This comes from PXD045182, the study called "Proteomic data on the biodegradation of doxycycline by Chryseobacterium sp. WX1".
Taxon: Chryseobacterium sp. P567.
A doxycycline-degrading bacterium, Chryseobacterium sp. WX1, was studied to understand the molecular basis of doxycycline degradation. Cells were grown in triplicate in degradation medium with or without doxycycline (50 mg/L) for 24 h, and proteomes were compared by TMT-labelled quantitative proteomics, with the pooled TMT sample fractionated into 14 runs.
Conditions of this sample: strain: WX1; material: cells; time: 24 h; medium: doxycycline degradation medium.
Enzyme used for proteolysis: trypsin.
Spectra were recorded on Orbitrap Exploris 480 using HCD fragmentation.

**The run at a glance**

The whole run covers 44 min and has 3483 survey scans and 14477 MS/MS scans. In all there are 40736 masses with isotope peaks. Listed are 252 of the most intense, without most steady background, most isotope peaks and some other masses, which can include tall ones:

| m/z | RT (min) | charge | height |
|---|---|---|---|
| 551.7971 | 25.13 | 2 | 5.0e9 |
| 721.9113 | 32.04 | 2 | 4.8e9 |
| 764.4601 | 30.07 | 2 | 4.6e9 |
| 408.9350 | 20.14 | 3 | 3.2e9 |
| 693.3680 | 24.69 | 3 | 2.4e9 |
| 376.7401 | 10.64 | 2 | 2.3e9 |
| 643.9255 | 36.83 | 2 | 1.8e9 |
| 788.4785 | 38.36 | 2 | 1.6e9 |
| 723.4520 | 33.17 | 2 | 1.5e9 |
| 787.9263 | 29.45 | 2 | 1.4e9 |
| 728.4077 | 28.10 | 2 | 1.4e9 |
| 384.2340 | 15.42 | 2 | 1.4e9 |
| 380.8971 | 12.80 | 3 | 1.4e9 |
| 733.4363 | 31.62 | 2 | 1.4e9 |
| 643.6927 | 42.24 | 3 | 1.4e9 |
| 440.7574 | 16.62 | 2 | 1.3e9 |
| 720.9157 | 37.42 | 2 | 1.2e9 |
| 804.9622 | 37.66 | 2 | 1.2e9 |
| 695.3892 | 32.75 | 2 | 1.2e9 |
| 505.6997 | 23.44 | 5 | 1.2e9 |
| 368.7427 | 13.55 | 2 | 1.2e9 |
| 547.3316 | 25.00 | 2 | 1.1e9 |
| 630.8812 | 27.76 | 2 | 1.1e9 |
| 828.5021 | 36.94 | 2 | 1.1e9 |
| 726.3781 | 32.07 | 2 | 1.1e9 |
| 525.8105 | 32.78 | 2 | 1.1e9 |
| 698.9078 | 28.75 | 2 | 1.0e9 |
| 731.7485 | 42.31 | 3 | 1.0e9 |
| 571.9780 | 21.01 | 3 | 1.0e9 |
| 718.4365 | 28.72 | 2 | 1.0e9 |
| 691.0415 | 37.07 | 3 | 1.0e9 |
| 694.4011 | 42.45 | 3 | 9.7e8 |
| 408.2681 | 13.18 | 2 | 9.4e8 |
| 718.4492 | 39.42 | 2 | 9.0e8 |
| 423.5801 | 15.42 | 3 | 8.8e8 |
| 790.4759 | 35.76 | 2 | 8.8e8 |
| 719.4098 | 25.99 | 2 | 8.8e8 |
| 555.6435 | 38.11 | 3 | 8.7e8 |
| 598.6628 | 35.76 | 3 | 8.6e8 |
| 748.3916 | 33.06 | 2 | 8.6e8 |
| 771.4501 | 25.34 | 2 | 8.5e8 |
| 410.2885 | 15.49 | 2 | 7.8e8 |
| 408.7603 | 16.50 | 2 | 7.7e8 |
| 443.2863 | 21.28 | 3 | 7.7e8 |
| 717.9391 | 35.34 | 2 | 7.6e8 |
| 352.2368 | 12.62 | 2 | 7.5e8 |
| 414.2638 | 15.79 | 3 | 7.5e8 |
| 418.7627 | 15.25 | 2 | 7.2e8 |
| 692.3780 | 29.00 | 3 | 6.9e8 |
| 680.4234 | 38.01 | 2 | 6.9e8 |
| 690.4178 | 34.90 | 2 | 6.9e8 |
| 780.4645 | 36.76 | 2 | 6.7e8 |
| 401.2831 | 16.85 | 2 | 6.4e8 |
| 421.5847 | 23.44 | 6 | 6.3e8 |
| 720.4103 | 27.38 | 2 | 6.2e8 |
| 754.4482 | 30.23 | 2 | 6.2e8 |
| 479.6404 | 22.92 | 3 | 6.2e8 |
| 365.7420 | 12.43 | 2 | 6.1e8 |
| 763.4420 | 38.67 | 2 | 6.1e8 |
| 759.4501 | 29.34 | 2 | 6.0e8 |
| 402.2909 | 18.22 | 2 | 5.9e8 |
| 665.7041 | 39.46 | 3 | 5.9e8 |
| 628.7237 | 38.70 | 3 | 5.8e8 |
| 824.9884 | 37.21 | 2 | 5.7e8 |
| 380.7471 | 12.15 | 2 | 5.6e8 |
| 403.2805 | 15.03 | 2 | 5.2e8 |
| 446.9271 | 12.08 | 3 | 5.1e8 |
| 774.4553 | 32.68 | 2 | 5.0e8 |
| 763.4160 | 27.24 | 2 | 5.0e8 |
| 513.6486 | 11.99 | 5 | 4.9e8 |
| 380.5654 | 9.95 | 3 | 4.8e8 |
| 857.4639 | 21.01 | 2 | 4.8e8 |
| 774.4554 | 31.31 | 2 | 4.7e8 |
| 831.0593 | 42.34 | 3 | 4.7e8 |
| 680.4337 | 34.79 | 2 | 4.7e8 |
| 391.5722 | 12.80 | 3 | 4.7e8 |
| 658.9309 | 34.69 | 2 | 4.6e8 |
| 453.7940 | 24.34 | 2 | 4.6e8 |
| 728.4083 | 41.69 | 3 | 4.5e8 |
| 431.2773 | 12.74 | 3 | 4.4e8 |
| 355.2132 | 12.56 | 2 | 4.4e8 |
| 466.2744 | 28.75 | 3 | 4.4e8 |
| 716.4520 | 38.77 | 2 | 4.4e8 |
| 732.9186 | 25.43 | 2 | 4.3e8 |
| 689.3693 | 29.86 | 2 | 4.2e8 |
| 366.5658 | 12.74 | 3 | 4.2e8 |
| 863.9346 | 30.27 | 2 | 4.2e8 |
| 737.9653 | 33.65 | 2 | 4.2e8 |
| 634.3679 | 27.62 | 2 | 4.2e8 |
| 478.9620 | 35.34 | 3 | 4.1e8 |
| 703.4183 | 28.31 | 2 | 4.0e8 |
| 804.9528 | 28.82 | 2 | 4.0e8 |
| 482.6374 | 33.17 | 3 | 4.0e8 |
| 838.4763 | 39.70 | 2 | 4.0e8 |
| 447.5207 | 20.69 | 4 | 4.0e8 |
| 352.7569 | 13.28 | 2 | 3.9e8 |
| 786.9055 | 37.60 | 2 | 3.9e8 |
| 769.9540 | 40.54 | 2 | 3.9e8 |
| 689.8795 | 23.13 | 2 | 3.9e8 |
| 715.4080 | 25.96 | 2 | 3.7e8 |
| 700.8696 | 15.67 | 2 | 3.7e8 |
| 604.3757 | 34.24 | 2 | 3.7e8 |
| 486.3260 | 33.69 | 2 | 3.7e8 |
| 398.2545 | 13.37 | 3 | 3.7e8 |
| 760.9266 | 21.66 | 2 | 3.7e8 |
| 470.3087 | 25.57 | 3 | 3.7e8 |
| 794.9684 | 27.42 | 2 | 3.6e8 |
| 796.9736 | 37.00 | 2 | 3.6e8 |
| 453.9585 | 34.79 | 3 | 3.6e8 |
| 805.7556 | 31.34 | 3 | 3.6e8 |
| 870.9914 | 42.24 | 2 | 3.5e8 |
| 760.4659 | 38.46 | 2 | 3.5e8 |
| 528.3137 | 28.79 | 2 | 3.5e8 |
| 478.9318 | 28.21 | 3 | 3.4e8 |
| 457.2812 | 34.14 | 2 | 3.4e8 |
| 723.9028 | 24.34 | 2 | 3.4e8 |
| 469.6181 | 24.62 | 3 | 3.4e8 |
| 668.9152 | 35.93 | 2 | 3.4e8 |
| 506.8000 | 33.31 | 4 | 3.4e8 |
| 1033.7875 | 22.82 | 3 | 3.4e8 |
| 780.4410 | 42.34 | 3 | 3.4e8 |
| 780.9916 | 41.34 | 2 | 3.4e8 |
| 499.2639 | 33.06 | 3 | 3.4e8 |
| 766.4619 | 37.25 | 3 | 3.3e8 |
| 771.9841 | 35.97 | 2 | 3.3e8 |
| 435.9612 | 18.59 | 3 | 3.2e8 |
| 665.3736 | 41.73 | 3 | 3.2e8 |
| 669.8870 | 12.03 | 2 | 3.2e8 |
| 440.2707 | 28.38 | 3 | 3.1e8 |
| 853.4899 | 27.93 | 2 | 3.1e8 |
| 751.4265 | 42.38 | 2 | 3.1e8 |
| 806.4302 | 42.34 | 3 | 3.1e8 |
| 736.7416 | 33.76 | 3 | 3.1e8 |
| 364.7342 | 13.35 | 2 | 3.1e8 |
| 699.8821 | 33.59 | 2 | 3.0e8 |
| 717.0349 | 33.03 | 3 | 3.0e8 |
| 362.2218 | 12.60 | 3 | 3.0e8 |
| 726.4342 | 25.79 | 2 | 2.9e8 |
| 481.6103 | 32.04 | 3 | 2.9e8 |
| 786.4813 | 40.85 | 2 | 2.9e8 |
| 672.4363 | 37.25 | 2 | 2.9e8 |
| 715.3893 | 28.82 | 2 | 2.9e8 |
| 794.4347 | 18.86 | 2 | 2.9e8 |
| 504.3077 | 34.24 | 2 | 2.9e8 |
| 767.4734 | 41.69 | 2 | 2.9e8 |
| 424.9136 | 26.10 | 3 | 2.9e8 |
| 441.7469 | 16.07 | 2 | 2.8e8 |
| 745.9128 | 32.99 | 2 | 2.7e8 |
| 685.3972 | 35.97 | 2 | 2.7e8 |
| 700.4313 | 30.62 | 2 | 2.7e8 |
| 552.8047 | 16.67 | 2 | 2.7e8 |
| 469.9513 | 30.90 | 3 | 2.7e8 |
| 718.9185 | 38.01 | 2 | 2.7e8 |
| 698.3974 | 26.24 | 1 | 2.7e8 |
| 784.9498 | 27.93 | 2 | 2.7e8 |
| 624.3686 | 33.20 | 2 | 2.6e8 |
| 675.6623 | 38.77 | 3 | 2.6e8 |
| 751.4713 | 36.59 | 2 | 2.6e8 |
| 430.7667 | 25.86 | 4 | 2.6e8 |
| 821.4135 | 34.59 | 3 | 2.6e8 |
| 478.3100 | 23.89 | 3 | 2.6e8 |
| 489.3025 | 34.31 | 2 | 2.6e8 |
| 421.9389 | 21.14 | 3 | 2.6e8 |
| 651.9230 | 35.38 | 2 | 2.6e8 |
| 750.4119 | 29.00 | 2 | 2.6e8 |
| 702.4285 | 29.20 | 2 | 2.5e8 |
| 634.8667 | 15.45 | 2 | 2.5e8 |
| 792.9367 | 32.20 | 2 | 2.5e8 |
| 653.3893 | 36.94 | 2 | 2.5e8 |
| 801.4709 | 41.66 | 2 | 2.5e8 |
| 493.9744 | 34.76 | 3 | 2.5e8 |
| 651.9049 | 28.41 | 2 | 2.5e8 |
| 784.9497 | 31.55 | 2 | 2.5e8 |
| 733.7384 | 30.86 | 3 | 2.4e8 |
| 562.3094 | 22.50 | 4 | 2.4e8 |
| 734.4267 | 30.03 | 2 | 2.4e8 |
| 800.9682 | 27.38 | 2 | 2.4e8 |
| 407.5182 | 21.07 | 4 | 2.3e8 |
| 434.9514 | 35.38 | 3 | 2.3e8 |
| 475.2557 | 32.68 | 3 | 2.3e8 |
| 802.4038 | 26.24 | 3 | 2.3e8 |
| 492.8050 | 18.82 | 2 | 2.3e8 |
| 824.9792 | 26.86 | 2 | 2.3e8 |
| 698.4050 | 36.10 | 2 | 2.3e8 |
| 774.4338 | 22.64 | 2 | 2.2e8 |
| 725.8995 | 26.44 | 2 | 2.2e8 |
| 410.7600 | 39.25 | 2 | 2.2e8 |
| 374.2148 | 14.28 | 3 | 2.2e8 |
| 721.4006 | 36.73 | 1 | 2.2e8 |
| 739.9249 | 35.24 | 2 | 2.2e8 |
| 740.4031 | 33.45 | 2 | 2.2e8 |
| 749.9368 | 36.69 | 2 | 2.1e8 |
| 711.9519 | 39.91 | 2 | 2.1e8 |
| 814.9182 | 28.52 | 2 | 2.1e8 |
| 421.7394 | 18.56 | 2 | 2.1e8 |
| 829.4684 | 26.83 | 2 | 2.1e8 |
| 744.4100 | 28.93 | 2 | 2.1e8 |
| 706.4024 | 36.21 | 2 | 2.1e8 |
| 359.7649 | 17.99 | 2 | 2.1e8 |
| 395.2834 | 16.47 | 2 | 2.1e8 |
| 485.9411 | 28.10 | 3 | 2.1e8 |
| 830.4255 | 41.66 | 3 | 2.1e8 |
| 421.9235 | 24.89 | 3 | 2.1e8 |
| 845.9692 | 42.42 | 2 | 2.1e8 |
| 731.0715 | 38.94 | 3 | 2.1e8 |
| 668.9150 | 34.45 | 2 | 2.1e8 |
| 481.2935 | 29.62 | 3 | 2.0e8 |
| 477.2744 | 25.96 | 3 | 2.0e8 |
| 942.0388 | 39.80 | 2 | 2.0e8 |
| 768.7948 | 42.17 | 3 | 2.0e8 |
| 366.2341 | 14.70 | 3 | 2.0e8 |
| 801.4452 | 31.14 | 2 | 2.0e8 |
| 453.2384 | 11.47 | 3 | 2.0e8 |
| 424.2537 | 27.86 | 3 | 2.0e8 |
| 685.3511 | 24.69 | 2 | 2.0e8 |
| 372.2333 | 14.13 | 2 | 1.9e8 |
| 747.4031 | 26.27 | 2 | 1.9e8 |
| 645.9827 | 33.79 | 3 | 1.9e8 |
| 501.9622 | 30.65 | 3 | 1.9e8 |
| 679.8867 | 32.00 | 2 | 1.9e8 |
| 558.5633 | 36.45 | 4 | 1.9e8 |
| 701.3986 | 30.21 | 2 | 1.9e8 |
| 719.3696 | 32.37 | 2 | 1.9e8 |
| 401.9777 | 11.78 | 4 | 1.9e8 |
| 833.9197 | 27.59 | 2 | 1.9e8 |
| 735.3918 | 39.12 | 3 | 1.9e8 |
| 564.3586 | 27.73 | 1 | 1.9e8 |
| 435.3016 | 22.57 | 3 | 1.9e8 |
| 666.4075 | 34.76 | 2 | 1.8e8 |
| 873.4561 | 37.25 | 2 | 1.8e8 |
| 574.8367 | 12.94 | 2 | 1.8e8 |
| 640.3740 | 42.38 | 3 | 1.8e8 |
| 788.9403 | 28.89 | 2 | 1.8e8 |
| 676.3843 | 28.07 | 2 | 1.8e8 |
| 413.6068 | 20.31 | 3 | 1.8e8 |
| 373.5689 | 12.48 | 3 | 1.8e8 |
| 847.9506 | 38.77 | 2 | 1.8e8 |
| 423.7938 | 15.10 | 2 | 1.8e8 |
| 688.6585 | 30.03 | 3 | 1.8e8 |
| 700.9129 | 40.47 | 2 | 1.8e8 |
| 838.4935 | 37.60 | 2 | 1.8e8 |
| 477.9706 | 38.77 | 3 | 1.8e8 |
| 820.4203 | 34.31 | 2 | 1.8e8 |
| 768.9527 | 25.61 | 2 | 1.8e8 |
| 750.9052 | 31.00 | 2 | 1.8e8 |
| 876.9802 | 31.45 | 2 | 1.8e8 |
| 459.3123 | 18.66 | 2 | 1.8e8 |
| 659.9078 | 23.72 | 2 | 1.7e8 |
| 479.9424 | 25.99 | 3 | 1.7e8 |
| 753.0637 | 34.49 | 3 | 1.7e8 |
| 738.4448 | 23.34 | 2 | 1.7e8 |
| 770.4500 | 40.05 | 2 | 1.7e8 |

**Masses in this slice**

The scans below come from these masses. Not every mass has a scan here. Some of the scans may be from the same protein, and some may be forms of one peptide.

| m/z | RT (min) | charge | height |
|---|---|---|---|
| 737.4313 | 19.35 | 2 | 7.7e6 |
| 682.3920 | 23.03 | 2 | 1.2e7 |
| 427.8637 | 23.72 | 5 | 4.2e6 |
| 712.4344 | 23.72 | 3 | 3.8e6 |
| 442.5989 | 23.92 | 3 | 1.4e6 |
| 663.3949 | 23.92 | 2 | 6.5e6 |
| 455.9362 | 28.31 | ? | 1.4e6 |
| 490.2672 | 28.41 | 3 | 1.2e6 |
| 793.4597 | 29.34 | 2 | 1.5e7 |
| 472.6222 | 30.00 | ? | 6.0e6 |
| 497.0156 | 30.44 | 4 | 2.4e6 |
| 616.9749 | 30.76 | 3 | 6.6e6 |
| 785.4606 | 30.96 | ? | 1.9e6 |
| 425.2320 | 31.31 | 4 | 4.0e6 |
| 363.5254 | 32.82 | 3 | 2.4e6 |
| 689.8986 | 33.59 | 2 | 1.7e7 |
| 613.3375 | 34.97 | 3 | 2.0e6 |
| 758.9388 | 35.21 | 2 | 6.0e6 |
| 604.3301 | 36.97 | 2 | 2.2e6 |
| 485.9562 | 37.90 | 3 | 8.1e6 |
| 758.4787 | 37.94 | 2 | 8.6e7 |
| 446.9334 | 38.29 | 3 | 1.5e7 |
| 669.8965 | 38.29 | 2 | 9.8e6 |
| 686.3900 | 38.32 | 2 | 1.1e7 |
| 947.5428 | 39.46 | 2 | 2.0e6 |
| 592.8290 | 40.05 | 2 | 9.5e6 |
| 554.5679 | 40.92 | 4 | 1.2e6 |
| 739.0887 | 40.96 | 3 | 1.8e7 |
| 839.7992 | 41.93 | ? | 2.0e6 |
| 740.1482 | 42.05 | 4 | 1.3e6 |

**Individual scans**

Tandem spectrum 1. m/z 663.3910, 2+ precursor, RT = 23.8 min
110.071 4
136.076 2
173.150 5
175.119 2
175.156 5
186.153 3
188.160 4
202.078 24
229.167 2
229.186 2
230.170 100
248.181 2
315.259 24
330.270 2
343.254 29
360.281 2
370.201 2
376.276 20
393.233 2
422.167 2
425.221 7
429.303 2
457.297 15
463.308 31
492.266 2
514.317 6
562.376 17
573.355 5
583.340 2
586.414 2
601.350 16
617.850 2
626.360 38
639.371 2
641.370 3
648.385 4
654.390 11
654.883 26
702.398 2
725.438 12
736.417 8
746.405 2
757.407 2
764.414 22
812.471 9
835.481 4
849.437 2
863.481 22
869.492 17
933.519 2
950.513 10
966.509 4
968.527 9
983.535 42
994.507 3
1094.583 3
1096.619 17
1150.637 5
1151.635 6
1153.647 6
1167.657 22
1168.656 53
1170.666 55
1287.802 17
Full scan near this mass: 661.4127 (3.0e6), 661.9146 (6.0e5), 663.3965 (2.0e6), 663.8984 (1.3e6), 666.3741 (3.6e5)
Annotated peaks: immonium Y 136.076, intact tag 230.170, a1 315.259, b1 343.254, y1 376.276, int. NGSY 422.167, a2 429.303, b2 457.297, y2 463.308, y7 2+ 492.266, b3 514.317, y3 562.376, a4 573.355, b4-H2O 583.340, b4 601.350, precursor-H2O 2+ 654.390, precursor-NH3 2+ 654.883, y4 725.438, a5 736.417, b5-H2O 746.405, b5 764.414, y5 812.471, a6 835.481, b6 863.481, y6 869.492, b7 950.513, y7-NH3 966.509, y7 983.535
Shortlist:
- [TMT6plex]-INGSYVSK[TMT6plex] [90%]

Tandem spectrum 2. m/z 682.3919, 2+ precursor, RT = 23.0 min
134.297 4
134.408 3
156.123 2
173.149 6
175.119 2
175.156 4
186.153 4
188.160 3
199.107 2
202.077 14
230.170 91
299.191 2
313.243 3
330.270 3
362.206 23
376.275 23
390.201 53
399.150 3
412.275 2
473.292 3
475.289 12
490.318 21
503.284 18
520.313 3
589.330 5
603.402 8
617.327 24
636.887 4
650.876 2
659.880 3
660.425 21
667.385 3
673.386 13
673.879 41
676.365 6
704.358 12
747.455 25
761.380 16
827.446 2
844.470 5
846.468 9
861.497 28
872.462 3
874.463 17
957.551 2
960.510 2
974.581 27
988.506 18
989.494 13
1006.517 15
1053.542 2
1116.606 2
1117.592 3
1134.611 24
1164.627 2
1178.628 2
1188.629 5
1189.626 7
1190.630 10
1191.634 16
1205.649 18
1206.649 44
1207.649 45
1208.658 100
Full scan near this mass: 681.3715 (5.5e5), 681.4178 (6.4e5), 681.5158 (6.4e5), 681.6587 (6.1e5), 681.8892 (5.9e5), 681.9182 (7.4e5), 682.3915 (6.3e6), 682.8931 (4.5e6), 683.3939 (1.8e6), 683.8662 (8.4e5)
Annotated peaks: intact tag 230.170, a1 362.206, y1 376.275, b1 390.201, y2-NH3 473.292, a2 475.289, y2 490.318, b2 503.284, a3 589.330, y3 603.402, b3 617.327, y4 660.425, precursor-H2O 2+ 673.386, precursor-NH3 2+ 673.879, a4 676.365, b4 704.358, y5 747.455, b5 761.380, y6-NH3 844.470, a6 846.468, y6 861.497, b6 874.463, y7-NH3 957.551, a7 960.510, y7 974.581, b7 988.506
Shortlist:
- [TMT6plex]-C[Carbamidomethyl]LNSGLNK[TMT6plex] [99%]

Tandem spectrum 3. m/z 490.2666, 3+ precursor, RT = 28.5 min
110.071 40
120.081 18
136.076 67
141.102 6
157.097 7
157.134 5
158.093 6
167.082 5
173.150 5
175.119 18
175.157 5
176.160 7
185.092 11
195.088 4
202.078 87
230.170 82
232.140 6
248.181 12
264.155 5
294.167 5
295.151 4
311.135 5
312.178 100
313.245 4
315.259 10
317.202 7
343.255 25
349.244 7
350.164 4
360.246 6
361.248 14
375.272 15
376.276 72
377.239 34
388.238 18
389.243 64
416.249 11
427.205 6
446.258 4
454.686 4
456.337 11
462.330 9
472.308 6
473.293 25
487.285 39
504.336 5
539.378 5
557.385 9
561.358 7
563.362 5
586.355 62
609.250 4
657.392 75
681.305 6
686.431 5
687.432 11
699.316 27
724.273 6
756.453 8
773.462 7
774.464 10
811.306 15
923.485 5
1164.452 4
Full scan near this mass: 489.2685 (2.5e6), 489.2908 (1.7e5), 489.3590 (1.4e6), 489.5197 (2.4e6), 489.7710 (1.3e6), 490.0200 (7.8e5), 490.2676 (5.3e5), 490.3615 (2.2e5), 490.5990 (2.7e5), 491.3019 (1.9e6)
Annotated peaks: immonium H 110.071, y1-NH3 158.093, y1 175.119, intact tag 230.170, y2-H2O 294.167, y2-NH3 295.151, y2 312.178, y7 2+ 350.164, b1 416.249, y3 427.205, b2 487.285, b3 586.355, b4 657.392, y7-H2O 681.305, y7 699.316
Shortlist:
- [TMT6plex]-WAVAIGGGTN[Deamidated]HR [99%]

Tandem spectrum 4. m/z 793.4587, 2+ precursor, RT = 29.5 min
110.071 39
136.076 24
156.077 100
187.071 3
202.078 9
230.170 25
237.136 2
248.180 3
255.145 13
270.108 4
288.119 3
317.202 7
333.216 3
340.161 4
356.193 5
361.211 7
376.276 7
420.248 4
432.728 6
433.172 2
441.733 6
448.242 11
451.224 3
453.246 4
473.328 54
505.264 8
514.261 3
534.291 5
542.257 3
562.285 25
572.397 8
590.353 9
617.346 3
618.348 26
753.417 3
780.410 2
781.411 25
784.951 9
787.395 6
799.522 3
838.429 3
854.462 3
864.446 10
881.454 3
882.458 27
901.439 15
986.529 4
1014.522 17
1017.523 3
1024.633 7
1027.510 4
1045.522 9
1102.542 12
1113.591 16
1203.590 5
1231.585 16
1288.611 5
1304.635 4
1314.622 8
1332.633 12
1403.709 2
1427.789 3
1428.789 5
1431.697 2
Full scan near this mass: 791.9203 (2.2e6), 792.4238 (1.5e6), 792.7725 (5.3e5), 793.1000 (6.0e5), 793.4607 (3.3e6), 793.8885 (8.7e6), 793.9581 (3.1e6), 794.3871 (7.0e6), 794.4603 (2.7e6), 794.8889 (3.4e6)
Annotated peaks: intact tag 230.170, b1 317.202, int. NPQ 340.161, int. QNI 356.193, y1 376.276, a2 420.248, b2 448.242, int. PQNI 453.246, y2 473.328, a3 534.291, b3 562.285, y3 572.397, precursor-NH3 2+ 784.951, b5 787.395, y5 799.522, b6 901.439, a7 986.529, b7 1014.522, y7 1024.633, b8 1113.591
Shortlist:
- [TMT6plex]-SMNPQNIVPK[TMT6plex] [99%]

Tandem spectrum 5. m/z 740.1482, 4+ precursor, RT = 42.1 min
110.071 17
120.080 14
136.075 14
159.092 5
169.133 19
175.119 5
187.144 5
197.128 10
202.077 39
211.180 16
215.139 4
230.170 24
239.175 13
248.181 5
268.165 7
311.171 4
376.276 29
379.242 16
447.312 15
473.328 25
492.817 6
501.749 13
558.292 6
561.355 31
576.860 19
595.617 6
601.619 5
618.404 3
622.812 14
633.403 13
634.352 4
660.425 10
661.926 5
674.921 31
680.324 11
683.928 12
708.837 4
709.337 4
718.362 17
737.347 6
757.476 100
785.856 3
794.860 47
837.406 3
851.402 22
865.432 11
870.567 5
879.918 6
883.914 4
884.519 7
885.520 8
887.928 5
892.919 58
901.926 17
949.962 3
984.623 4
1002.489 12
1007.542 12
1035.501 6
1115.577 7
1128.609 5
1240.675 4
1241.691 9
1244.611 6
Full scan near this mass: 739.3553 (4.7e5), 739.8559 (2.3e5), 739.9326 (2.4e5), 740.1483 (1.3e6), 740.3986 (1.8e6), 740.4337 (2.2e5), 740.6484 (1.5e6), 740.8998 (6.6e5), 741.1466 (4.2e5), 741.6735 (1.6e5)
Annotated peaks: immonium H 110.071, immonium F 120.080, int. PV-CO 169.133, int. LT-CO 187.144, int. PV 197.128, int. LT 215.139, intact tag 230.170, int. PVN 311.171, y1 376.276, y5 2+ 379.242, y2 447.312, b6 2+ 501.749, b7 2+ 558.292, y3 561.355, b8 2+ 622.812, y4 660.425, b9 2+ 680.324, b10 2+ 708.837, b10 2+ M+1 709.337, b4 718.362, b11 2+ 737.347, y5 757.476, b12-H2O 2+ 785.856, b12 2+ 794.860, b13 2+ 851.402, b5 865.432, y6 870.567, b14-H2O 2+ 892.919, b14 2+ 901.926, b15-NH3 2+ 949.962, b6 1002.489, b17-H2O 2+ 1035.501, b7 1115.577, b8 1244.611
Shortlist:
- [TMT6plex]-EMLDFHIEN[Deamidated]GGDLTIATIPVNAK[TMT6plex] [98%]

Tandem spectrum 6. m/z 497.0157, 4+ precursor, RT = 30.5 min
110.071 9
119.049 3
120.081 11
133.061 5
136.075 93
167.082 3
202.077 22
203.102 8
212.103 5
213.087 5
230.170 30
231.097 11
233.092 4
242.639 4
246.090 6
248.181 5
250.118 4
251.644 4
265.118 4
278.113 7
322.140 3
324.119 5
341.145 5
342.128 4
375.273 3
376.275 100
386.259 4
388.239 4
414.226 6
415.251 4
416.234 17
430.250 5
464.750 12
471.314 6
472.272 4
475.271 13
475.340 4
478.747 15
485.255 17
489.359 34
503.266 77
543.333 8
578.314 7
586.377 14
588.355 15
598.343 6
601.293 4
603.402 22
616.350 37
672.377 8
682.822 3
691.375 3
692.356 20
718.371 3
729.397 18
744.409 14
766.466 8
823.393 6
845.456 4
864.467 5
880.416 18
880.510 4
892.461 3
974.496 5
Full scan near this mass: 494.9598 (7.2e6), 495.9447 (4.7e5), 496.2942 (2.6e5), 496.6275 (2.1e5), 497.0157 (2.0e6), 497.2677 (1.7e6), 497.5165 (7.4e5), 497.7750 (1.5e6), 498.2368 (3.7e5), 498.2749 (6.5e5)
Annotated peaks: immonium Y 136.075, int. TE-CO 203.102, int. TE-H2O 213.087, intact tag 230.170, int. TE 231.097, int. MN 246.090, int. NY-CO 250.118, int. NY 278.113, y1 376.275, a2 388.239, b2 416.234, a3 475.271, b3-H2O 485.255, y2 489.359, b3 503.266, y3-NH3 586.377, a4 588.355, b4-H2O 598.343, y3 603.402, b4 616.350, b5 744.409, y4 766.466, b6 845.456, y5 880.510, b7 974.496
Shortlist:
- [TMT6plex]-GESIQTEMNYNIK[TMT6plex] [99%]

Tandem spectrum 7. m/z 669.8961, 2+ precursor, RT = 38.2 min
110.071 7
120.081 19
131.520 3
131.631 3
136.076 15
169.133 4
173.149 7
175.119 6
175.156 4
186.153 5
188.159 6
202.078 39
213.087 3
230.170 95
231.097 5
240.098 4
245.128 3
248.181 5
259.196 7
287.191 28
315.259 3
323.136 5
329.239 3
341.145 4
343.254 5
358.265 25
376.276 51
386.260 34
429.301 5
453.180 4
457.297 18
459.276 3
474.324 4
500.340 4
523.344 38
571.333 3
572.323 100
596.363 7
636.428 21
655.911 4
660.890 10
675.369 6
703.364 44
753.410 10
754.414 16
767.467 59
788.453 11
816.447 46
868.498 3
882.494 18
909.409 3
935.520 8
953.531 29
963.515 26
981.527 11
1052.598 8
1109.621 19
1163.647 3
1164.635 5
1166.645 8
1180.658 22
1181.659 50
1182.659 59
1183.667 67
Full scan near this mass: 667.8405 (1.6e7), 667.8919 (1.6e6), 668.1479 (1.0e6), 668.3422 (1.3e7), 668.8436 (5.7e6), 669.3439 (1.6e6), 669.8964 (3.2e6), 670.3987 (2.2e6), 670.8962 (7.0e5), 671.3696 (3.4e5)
Annotated peaks: immonium F 120.081, intact tag 230.170, a1 259.196, b1 287.191, a2 358.265, y1 376.276, b2 386.260, a3 429.301, b3 457.297, y2 523.344, b4 572.323, y3 636.428, precursor-H2O 2+ 660.890, a5 675.369, b5 703.364, y4 767.467, a6 788.453, b6 816.447, y5 882.494, y6-H2O 935.520, y6 953.531, b7 963.515, y7 1052.598
Shortlist:
- [TMT6plex]-GVADMLFK[TMT6plex] [99%]

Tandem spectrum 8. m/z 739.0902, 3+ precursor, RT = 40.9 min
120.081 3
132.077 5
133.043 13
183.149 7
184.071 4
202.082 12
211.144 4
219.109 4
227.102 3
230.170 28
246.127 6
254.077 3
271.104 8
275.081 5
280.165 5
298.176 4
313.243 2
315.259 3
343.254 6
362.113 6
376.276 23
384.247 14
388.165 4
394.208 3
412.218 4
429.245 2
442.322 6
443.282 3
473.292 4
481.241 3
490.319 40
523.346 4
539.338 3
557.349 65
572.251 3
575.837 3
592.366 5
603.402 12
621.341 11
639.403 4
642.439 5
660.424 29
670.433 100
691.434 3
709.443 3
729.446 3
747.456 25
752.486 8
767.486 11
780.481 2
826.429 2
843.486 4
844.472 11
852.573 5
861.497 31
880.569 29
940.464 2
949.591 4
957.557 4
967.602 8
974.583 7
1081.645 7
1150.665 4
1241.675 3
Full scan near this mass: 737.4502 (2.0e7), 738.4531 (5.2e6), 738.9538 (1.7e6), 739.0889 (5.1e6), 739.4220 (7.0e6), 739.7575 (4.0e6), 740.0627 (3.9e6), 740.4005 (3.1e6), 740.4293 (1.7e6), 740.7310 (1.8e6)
Against scan 2, this peptide measures about 851.48 Da heavier. Recurring here: that scan's y1, y2, y3, y4, y5, y6 and y7. Moved by the same mass: that scan's b1 to 1241.675 (b9 here).
Annotated peaks: immonium C(cam) 133.043, int. IP-CO 183.149, int. SN-H2O 184.071, int. SN 202.082, int. IP 211.144, intact tag 230.170, int. NC[Carbamidomethyl] 275.081, int. PIS-H2O 280.165, int. PIS 298.176, a1 315.259, b1 343.254, int. SNC[Carbamidomethyl] 362.113, y1 376.276, int. NC[Carbamidomethyl]L 388.165, int. PISN 412.218, b2 442.322, y2-NH3 473.292, y2 490.319, b3-H2O 539.338, b3 557.349, int. PISNC[Carbamidomethyl] 572.251, y3 603.402, a4 642.439, y4 660.424, b4 670.433, y5-H2O 729.446, y5 747.456, b5 767.486, y6-H2O 843.486, y6-NH3 844.472, a6 852.573, y6 861.497, b6 880.569, b7-H2O 949.591, y7-NH3 957.557, b7 967.602, y7 974.583, b8 1081.645, b9 1241.675
Shortlist:
- [TMT6plex]-LVDIPISNC[Carbamidomethyl]LNSGLNK[TMT6plex] [99%]

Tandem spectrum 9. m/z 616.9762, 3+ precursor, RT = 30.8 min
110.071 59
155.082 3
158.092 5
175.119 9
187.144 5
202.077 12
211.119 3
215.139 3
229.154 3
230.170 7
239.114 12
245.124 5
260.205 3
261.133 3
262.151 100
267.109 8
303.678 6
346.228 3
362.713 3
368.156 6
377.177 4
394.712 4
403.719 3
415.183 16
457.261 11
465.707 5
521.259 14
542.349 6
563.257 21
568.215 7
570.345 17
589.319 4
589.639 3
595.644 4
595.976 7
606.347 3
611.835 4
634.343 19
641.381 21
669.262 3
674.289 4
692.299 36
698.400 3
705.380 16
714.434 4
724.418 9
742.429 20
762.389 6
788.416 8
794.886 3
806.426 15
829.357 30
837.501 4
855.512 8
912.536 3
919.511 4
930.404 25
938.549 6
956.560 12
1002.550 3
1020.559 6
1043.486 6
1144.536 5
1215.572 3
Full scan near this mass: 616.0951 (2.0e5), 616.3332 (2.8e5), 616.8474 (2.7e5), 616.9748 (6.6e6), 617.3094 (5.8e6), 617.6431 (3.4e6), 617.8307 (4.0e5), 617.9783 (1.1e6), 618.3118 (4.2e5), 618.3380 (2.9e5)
Annotated peaks: immonium H 110.071, y1-NH3 158.092, y1 175.119, int. TL-CO 187.144, int. TH-CO 211.119, int. TL 215.139, intact tag 230.170, int. TH 239.114, y2-NH3 245.124, y2 262.151, int. HE 267.109, int. THE 368.156, y3 377.177, y6 2+ 415.183, b3-CH4SO 457.261, y7 2+ 465.707, b3 521.259, y4 563.257, int. HEWD 568.215, b4-CH4SO 570.345, precursor-CH4SO 3+ 595.644, precursor-CH4SO 3+ M+1 595.976, a4 606.347, b4 634.343, b5-CH4SO 641.381, y5-H2O 674.289, y5 692.299, b5 705.380, b6-CH4SO 742.429, b6-H2O 788.416, b6 806.426, y6 829.357, b7-CH4SO 855.512, b7 919.511, y7 930.404, b8-CH4SO 956.560, b8-H2O 1002.550, b8 1020.559, y8 1043.486, y9 1144.536, y10 1215.572
Shortlist:
- [TMT6plex]-M[Oxidation]SGIATLTHEWDSR [99%]

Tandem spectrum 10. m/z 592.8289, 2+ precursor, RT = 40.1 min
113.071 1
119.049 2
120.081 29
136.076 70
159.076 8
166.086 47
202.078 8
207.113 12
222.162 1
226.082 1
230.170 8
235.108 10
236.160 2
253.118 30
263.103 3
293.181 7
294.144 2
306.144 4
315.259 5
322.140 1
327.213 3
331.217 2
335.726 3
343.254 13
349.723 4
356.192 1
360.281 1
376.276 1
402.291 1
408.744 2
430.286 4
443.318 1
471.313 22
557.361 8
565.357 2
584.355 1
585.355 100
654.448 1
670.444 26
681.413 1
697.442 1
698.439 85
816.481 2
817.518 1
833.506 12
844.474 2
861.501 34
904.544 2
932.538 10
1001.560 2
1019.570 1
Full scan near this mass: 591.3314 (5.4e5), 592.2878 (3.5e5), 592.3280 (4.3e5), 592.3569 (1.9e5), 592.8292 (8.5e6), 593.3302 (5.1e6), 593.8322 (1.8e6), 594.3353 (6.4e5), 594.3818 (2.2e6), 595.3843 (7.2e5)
Annotated peaks: immonium F 120.081, immonium Y 136.076, int. AS 159.076, y1 166.086, intact tag 230.170, y2-H2O 235.108, y2 253.118, y3-H2O 306.144, a1 315.259, int. YAS 322.140, b1 343.254, int. QNL 356.192, a2 443.318, b2 471.313, a3 557.361, b3 585.355, a4 670.444, b4-NH3 681.413, b4 698.439, a5 833.506, b5-NH3 844.474, b5 861.501, a6 904.544, b6 932.538, b7-H2O 1001.560, b7 1019.570
Shortlist:
- [TMT6plex]-IQNLYASF [99%]

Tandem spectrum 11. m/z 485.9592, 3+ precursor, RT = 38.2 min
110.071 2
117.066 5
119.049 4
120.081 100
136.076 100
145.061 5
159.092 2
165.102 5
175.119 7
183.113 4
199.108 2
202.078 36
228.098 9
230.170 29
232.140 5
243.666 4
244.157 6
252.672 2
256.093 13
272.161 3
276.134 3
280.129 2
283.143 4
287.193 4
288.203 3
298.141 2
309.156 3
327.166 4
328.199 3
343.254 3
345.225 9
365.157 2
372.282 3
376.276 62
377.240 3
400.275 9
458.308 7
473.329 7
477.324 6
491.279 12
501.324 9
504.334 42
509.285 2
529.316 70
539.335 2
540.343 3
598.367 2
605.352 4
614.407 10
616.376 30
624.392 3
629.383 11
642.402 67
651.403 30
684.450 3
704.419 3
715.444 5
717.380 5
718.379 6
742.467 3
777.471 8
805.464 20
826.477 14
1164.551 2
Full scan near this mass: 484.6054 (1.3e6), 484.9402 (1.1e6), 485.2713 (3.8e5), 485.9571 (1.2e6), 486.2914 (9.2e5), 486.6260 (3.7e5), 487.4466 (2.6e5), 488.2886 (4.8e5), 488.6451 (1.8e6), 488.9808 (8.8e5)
Annotated peaks: immonium F 120.081, immonium Y 136.076, intact tag 230.170, y2-NH3 2+ 244.157, y2 2+ 252.672, int. FQ 276.134, b1 287.193, a2 372.282, y1 376.276, b2 400.275, a3 501.324, y2 504.334, b3 529.316, a4 614.407, b4-H2O 624.392, b4 642.402, y3 651.403, a5 777.471, b5 805.464
Shortlist:
- [TMT6plex]-GLELYFQK[TMT6plex] [95%]

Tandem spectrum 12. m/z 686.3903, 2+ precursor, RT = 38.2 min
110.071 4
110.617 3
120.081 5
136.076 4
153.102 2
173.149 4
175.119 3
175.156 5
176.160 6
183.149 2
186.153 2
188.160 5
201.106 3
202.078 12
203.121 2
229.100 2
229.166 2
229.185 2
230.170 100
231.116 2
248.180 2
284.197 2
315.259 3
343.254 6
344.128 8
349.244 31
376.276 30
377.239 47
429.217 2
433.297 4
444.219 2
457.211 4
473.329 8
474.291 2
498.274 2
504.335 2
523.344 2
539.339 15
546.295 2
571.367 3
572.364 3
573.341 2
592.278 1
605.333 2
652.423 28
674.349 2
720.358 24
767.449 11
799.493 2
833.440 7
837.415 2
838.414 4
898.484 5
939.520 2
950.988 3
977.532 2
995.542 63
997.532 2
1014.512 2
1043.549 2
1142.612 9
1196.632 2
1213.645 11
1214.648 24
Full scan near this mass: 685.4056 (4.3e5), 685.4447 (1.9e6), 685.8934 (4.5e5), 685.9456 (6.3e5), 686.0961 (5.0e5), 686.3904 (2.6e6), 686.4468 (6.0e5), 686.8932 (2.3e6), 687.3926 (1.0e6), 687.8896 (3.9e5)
Annotated peaks: immonium F 120.081, immonium Y 136.076, int. PM-CO 201.106, int. PM 229.100, intact tag 230.170, int. PMD 344.128, a1 349.244, y1 376.276, b1 377.239, int. PMDL 457.211, b2 474.291, y6 2+ 498.274, y2 539.339, b3 605.333, y3 652.423, b4 720.358, y4 767.449, b5 833.440, y5 898.484, y6-H2O 977.532, y6 995.542
Shortlist:
- [TMT6plex]-FPMDLYK[TMT6plex] [99%]

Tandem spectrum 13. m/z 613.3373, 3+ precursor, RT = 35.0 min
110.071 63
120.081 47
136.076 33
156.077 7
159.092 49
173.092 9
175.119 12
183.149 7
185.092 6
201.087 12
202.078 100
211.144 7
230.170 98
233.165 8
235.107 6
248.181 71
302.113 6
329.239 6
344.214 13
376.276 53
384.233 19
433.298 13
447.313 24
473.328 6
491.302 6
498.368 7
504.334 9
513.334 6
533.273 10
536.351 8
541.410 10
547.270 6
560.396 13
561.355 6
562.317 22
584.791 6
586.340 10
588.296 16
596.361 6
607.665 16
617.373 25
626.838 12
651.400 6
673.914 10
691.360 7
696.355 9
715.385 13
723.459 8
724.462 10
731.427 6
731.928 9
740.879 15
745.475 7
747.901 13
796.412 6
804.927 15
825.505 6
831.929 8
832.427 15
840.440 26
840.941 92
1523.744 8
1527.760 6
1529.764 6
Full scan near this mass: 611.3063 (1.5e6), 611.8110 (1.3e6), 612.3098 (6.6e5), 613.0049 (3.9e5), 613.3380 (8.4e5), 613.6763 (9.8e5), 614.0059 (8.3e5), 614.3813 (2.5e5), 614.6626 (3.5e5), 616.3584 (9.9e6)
Annotated peaks: intact tag 230.170, b1 344.214, y1 376.276, y2 447.313, y3 561.355, y8 2+ 562.317, b3 586.340, precursor-NH3 3+ 607.665, y9 2+ 626.838, y10 2+ 691.360, b4 715.385, y5 745.475, y11 2+ 747.901
Shortlist:
- [TMT6plex]-NLEEVQEAINAK[TMT6plex] plus a sodium ion in place of a proton (+21.982 Da), site not determined [90%]

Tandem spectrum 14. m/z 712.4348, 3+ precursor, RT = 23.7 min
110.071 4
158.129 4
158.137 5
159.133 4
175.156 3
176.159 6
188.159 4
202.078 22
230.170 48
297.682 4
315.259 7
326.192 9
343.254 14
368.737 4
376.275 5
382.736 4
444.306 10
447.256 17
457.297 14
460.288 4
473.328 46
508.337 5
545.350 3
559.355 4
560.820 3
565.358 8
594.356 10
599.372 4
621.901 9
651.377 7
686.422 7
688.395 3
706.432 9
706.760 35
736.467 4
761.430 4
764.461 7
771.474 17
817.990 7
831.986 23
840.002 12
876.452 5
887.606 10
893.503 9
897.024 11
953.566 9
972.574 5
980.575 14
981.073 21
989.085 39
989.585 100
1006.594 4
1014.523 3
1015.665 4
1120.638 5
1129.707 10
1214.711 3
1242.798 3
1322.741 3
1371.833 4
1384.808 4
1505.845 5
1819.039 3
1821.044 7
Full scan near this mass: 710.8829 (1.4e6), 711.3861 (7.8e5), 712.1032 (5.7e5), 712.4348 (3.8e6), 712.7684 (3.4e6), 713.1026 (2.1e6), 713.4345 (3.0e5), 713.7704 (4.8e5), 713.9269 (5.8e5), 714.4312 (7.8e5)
Annotated peaks: immonium H 110.071, intact tag 230.170, b3 2+ 297.682, a1 315.259, b4 2+ 326.192, b1 343.254, y1 376.275, b5 2+ 382.736, y4 2+ 444.306, b6 2+ 447.256, b2 457.297, y2 473.328, y5 2+ 508.337, b8 2+ 560.820, y6 2+ 565.358, b3 594.356, y7 2+ 621.901, b4 651.377, y8 2+ 686.422, precursor-H2O 3+ 706.432, precursor-NH3 3+ 706.760, a5 736.467, b5 764.461, y10 2+ 771.474, b11 2+ 831.986, y11 2+ 840.002, y4 887.606, b6 893.503, y12 2+ 897.024, b7 1006.594, y5 1015.665, b8 1120.638, y6 1129.707, y7 1242.798, y8 1371.833
Shortlist:
- [TMT6plex]-LNHGIEINQGK[TMT6plex]PK[TMT6plex] [99%]

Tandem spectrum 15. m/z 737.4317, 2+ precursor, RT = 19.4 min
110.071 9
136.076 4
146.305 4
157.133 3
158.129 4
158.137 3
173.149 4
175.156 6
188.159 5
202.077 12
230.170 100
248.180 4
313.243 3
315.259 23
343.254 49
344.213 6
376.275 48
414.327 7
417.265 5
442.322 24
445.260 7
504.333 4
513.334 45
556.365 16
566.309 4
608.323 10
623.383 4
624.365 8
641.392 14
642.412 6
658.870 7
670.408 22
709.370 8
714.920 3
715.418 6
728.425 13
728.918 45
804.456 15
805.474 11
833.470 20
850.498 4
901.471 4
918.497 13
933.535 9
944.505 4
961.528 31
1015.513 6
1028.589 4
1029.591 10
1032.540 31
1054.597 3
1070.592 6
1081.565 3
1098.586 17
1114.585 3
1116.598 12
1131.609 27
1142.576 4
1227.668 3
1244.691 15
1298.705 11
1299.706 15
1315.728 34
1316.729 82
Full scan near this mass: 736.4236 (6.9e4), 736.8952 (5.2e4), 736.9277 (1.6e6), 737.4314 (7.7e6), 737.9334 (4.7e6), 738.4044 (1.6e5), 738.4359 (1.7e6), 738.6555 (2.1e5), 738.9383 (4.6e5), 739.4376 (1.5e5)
Annotated peaks: immonium H 110.071, immonium Y 136.076, intact tag 230.170, a1 315.259, b1 343.254, y1 376.275, a2 414.327, b2 442.322, y2 513.334, b3 556.365, y7 2+ 566.309, y3-H2O 623.383, y3-NH3 624.365, y3 641.392, a4 642.412, b4 670.408, precursor-H2O 2+ 728.425, precursor-NH3 2+ 728.918, y4 804.456, a5 805.474, b5 833.470, y5-NH3 901.471, y5 918.497, a6 933.535, b6-NH3 944.505, b6 961.528, y6-NH3 1015.513, y6 1032.540, a7 1070.592, b7-NH3 1081.565, b7 1098.586, y7-NH3 1114.585, y7 1131.609
Shortlist:
- [TMT6plex]-LVNNYQHK[TMT6plex] [99%]

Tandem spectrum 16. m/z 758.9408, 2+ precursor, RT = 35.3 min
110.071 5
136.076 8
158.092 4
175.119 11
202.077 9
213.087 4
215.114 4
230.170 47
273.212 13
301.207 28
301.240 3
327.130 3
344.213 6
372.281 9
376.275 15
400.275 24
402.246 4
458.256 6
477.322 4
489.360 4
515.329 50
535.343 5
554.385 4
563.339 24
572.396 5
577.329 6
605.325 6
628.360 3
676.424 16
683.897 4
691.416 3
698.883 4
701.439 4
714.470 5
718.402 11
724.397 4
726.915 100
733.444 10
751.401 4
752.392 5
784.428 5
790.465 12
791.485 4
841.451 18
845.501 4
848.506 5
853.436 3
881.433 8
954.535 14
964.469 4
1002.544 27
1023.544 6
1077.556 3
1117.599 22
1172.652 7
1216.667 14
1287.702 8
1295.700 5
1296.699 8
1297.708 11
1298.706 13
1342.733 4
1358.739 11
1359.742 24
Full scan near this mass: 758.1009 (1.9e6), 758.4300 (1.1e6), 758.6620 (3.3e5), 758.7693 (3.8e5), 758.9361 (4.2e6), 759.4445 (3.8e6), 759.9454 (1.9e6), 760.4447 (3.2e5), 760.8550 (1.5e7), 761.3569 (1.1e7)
Annotated peaks: immonium Y 136.076, y1-NH3 158.092, y1 175.119, int. PD 213.087, y2-NH3 215.114, intact tag 230.170, a1 273.212, b1 301.207, int. GGPD 327.130, a2 372.281, b2 400.275, y4 402.246, y5 515.329, a3 535.343, b3 563.339, b4 676.424, b5 733.444, y8 784.428, b6 790.465, y9 841.451, y10 954.535, b8 1002.544, y11 1117.599, b10 1172.652, y12 1216.667
Shortlist:
- [TMT6plex]-AVYLGGPDLGLGR [99%]

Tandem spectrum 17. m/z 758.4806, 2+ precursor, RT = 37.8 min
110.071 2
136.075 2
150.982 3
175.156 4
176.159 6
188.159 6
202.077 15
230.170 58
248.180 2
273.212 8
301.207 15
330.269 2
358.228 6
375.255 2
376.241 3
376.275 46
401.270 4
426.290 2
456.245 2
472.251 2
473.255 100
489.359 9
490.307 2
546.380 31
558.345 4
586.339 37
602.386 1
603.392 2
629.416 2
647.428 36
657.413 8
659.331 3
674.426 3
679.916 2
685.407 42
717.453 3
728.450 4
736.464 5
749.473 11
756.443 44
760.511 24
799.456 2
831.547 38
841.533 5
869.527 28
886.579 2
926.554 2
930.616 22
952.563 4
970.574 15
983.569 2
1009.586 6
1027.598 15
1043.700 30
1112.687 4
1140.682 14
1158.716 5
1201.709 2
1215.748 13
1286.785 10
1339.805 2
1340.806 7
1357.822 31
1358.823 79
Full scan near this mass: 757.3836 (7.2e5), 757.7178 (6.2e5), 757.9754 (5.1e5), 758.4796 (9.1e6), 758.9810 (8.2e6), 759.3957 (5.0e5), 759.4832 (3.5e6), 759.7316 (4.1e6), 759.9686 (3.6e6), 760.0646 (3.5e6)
Annotated peaks: intact tag 230.170, a1 273.212, b1 301.207, b2 358.228, y1 376.275, b3 473.255, y2 489.359, y3 546.380, a4 558.345, b4 586.339, y4-H2O 629.416, y4 647.428, a5 657.413, b5 685.407, a6 728.450, precursor-H2O 2+ 749.473, b6 756.443, y5 760.511, y6 831.547, a7 841.533, b7 869.527, y7 930.616, b8-H2O 952.563, b8 970.574, b9-H2O 1009.586, b9 1027.598, y8 1043.700, a10 1112.687, b10 1140.682, y10 1215.748
Shortlist:
- [TMT6plex]-AGDIVALTGIK[TMT6plex] [99%]

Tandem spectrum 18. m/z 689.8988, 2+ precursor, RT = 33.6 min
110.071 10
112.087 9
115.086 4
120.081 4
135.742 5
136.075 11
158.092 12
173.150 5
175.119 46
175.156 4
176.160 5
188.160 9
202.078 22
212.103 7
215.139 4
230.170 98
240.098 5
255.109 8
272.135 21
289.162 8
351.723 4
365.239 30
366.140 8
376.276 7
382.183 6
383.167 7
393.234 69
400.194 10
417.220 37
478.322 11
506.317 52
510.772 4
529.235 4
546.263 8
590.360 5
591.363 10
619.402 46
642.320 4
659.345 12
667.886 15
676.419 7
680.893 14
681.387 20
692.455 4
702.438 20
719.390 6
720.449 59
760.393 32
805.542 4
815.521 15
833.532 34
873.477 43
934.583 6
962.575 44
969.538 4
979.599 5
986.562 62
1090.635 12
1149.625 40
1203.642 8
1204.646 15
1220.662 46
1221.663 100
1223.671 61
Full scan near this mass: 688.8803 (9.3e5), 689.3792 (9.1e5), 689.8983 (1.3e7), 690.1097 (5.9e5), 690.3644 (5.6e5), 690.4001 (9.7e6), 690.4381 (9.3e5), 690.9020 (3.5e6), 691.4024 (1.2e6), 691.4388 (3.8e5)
Annotated peaks: immonium R-NH3 112.087, immonium Y 136.075, y1-NH3 158.092, y1 175.119, int. LT 215.139, intact tag 230.170, y2-NH3 272.135, y2 289.162, a1 365.239, b1 393.234, y3-NH3 400.194, y3 417.220, a2 478.322, b2 506.317, y4-NH3 529.235, y4 546.263, b3 619.402, y5-NH3 642.320, y5 659.345, precursor-H2O 2+ 680.893, precursor-NH3 2+ 681.387, a4 692.455, b4-H2O 702.438, b4 720.449, y6 760.393, a5 805.542, b5-H2O 815.521, b5 833.532, y7 873.477, a6 934.583, b6 962.575, y8-NH3 969.538, y8 986.562, b7 1090.635
Shortlist:
- [TMT6plex]-YLLTLEQNR [99%]

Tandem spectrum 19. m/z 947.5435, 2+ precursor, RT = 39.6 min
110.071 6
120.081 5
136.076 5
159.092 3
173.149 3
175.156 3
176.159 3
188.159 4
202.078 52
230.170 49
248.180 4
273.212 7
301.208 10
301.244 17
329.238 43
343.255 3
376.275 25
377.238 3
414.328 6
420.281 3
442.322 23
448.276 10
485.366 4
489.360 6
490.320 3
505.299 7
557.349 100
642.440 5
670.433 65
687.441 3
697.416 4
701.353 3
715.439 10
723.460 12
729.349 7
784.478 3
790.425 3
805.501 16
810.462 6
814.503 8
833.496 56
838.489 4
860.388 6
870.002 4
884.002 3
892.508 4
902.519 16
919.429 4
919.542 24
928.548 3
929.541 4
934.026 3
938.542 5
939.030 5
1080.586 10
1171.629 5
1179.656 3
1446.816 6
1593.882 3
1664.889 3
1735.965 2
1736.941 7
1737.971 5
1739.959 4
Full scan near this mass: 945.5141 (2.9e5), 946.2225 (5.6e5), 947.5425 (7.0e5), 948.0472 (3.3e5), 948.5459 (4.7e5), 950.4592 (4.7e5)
Annotated peaks: immonium F 120.081, intact tag 230.170, a1 273.212, b1 301.208, y1 376.275, a2 420.281, b2 448.276, y2 489.360, b3 505.299, a5 687.441, b5 715.439, y4 723.460, b6 814.503, y5 838.489, b7 928.548, precursor-H2O 2+ 938.542, precursor-NH3 2+ 939.030, y7 1080.586, b9 1171.629, y8 1179.656, y11 1446.816, y12 1593.882
Shortlist:
- [TMT6plex]-AFGPLVNQDSFIK[TMT6plex] [99%]

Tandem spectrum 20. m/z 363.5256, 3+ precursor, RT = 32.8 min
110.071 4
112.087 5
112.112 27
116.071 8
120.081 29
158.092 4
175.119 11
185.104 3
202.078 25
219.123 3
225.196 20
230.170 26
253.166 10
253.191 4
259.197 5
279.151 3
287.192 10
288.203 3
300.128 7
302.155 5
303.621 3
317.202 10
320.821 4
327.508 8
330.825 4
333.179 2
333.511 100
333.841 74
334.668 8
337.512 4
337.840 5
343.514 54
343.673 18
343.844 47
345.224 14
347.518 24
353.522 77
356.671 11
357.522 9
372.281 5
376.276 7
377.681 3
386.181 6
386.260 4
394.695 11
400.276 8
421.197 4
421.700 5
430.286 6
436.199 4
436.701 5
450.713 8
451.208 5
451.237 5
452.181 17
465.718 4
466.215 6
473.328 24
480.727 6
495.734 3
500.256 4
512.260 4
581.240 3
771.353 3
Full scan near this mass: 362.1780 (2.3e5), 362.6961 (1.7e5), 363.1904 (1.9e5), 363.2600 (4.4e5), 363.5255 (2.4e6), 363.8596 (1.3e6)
Annotated peaks: no assignments
Shortlist: unknown

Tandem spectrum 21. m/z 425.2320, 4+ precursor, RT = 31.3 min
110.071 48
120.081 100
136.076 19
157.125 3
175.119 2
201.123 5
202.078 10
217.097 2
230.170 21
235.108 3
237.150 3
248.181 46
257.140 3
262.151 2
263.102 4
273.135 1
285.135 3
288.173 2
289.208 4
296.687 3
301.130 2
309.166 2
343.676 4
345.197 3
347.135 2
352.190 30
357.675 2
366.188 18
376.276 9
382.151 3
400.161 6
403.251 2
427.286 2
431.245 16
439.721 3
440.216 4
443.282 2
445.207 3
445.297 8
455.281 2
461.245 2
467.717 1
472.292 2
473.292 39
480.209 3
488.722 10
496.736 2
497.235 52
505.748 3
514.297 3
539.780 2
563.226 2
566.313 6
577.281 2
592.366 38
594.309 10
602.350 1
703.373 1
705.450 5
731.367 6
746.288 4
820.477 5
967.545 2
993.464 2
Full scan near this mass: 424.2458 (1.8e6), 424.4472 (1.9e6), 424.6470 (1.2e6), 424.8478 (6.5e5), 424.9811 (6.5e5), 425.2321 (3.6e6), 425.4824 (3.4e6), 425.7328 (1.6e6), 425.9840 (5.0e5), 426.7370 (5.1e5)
Annotated peaks: immonium H 110.071, immonium F 120.081, immonium Y 136.076, int. FS[Dehydrated] 217.097, intact tag 230.170, int. FD-CO 235.108, int. HF-CO 257.140, int. FD 263.102, int. YH-CO 273.135, int. HF 285.135, y3-NH3 2+ 288.173, y3 2+ 296.687, int. YH 301.130, b4-NH3 2+ 357.675, b4 2+ 366.188, y1 376.276, int. HFD 400.161, a2 403.251, y2-H2O 427.286, b2 431.245, b5 2+ 439.721, int. DIFS[Dehydrated] 445.207, y2 445.297, b6-NH3 2+ 488.722, b6 2+ 497.235, int. YHFD 563.226, a3 566.313, b3-NH3 577.281, y3 592.366, b3 594.309, a4 703.373, y4 705.450, b4 731.367, y5 820.477, y6 967.545, b6 993.464
Shortlist:
- [TMT6plex]-NSYHFDIFS[Dehydrated]K[TMT6plex] [90%]

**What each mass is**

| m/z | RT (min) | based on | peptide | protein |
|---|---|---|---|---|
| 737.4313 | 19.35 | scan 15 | [TMT6plex]-LVNNYQHK[TMT6plex] | DUF4836 family protein (A0A411DRQ7) |
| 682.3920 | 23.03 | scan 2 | [TMT6plex]-C[Carbamidomethyl]LNSGLNK[TMT6plex] | Glucose-1-phosphate adenylyltransferase (A0A411DL60) |
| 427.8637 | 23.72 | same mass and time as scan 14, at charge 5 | [TMT6plex]-LNHGIEINQGK[TMT6plex]PK[TMT6plex] | fusA |
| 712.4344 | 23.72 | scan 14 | [TMT6plex]-LNHGIEINQGK[TMT6plex]PK[TMT6plex] | fusA |
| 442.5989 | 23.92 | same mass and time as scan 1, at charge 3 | [TMT6plex]-INGSYVSK[TMT6plex] | Glucose-1-phosphate adenylyltransferase (A0A411DL60) |
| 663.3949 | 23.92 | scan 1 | [TMT6plex]-INGSYVSK[TMT6plex] | Glucose-1-phosphate adenylyltransferase (A0A411DL60) |
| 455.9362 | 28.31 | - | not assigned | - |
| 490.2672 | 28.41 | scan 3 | [TMT6plex]-WAVAIGGGTN[Deamidated]HR | nadC |
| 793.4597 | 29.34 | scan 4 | [TMT6plex]-SMNPQNIVPK[TMT6plex] | Gliding motility protein GldB (A0A411DJD2) |
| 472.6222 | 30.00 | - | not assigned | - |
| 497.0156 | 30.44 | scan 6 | [TMT6plex]-GESIQTEMNYNIK[TMT6plex] | DUF4836 family protein (A0A411DRQ7) |
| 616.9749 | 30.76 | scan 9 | [TMT6plex]-M[Oxidation]SGIATLTHEWDSR | nadC |
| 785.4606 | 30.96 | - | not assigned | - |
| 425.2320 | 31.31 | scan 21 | [TMT6plex]-NSYHFDIFS[Dehydrated]K[TMT6plex] | Glucose-1-phosphate adenylyltransferase (A0A411DL60) |
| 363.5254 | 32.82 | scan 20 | not assigned | - |
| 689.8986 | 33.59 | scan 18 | [TMT6plex]-YLLTLEQNR | M13 family peptidase (A0A411DQS2) |
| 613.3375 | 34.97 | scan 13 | [TMT6plex]-NLEEVQEAINAK[TMT6plex] with a sodium ion in place of a proton (+21.982 Da) (unlocalised) | nadC |
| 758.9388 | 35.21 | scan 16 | [TMT6plex]-AVYLGGPDLGLGR | M13 family peptidase (A0A411DQS2) |
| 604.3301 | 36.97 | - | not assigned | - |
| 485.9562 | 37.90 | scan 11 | [TMT6plex]-GLELYFQK[TMT6plex] | Gliding motility protein GldB (A0A411DJD2) |
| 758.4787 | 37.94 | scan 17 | [TMT6plex]-AGDIVALTGIK[TMT6plex] | fusA |
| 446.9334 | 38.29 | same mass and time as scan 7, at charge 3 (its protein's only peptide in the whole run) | [TMT6plex]-GVADMLFK[TMT6plex] | Peptidyl-prolyl cis-trans isomerase (A0A411DPS7) (rests on one peptide) |
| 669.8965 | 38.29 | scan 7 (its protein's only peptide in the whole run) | [TMT6plex]-GVADMLFK[TMT6plex] | Peptidyl-prolyl cis-trans isomerase (A0A411DPS7) (rests on one peptide) |
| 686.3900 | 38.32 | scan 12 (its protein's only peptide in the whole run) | [TMT6plex]-FPMDLYK[TMT6plex] | N-acetyltransferase (A0AAD0YZ10) (rests on one peptide) |
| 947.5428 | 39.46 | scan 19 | [TMT6plex]-AFGPLVNQDSFIK[TMT6plex] | M13 family peptidase (A0A411DQS2) |
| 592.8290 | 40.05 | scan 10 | [TMT6plex]-IQNLYASF | M13 family peptidase (A0A411DQS2) |
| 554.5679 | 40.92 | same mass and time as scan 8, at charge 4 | [TMT6plex]-LVDIPISNC[Carbamidomethyl]LNSGLNK[TMT6plex] | Glucose-1-phosphate adenylyltransferase (A0A411DL60) |
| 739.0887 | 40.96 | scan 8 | [TMT6plex]-LVDIPISNC[Carbamidomethyl]LNSGLNK[TMT6plex] | Glucose-1-phosphate adenylyltransferase (A0A411DL60) |
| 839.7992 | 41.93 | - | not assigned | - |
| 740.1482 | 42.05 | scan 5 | [TMT6plex]-EMLDFHIEN[Deamidated]GGDLTIATIPVNAK[TMT6plex] | Glucose-1-phosphate adenylyltransferase (A0A411DL60) |

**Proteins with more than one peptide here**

- Scans 1, 2, 5, 8 and 21: 5 peptides of Glucose-1-phosphate adenylyltransferase (EU348_07535, A0A411DL60, Chryseobacterium indologenes). These scans cover residues 38-53, 71-80, 135-157 and 295-302 of its 422 residues.
- Scans 3, 9 and 13: 3 peptides of nicotinate-nucleotide diphosphorylase (carboxylating) (nadC, A0A411DR94, Chryseobacterium indologenes). These scans cover residues 112-125, 149-160 and 206-217 of its 286 residues.
- Scans 4 and 11: 2 peptides of Gliding motility protein GldB (EU348_04440, A0A411DJD2, Chryseobacterium indologenes). These scans cover residues 180-197 of its 345 residues.
- Scans 6 and 15: 2 peptides of DUF4836 family protein (EU348_18380, A0A411DRQ7, Chryseobacterium indologenes). These scans cover residues 366-373 and 630-642 of its 672 residues.
- Scans 10, 16, 18 and 19: 4 peptides of M13 family peptidase (EU348_16575, A0A411DQS2, Chryseobacterium indologenes). These scans cover residues 122-129, 190-202, 252-260 and 665-677 of its 698 residues.
- Scans 14 and 17: 2 peptides of Elongation factor G (fusA, A0A411DPR5, Chryseobacterium indologenes). These scans cover residues 421-431 and 517-529 of its 737 residues.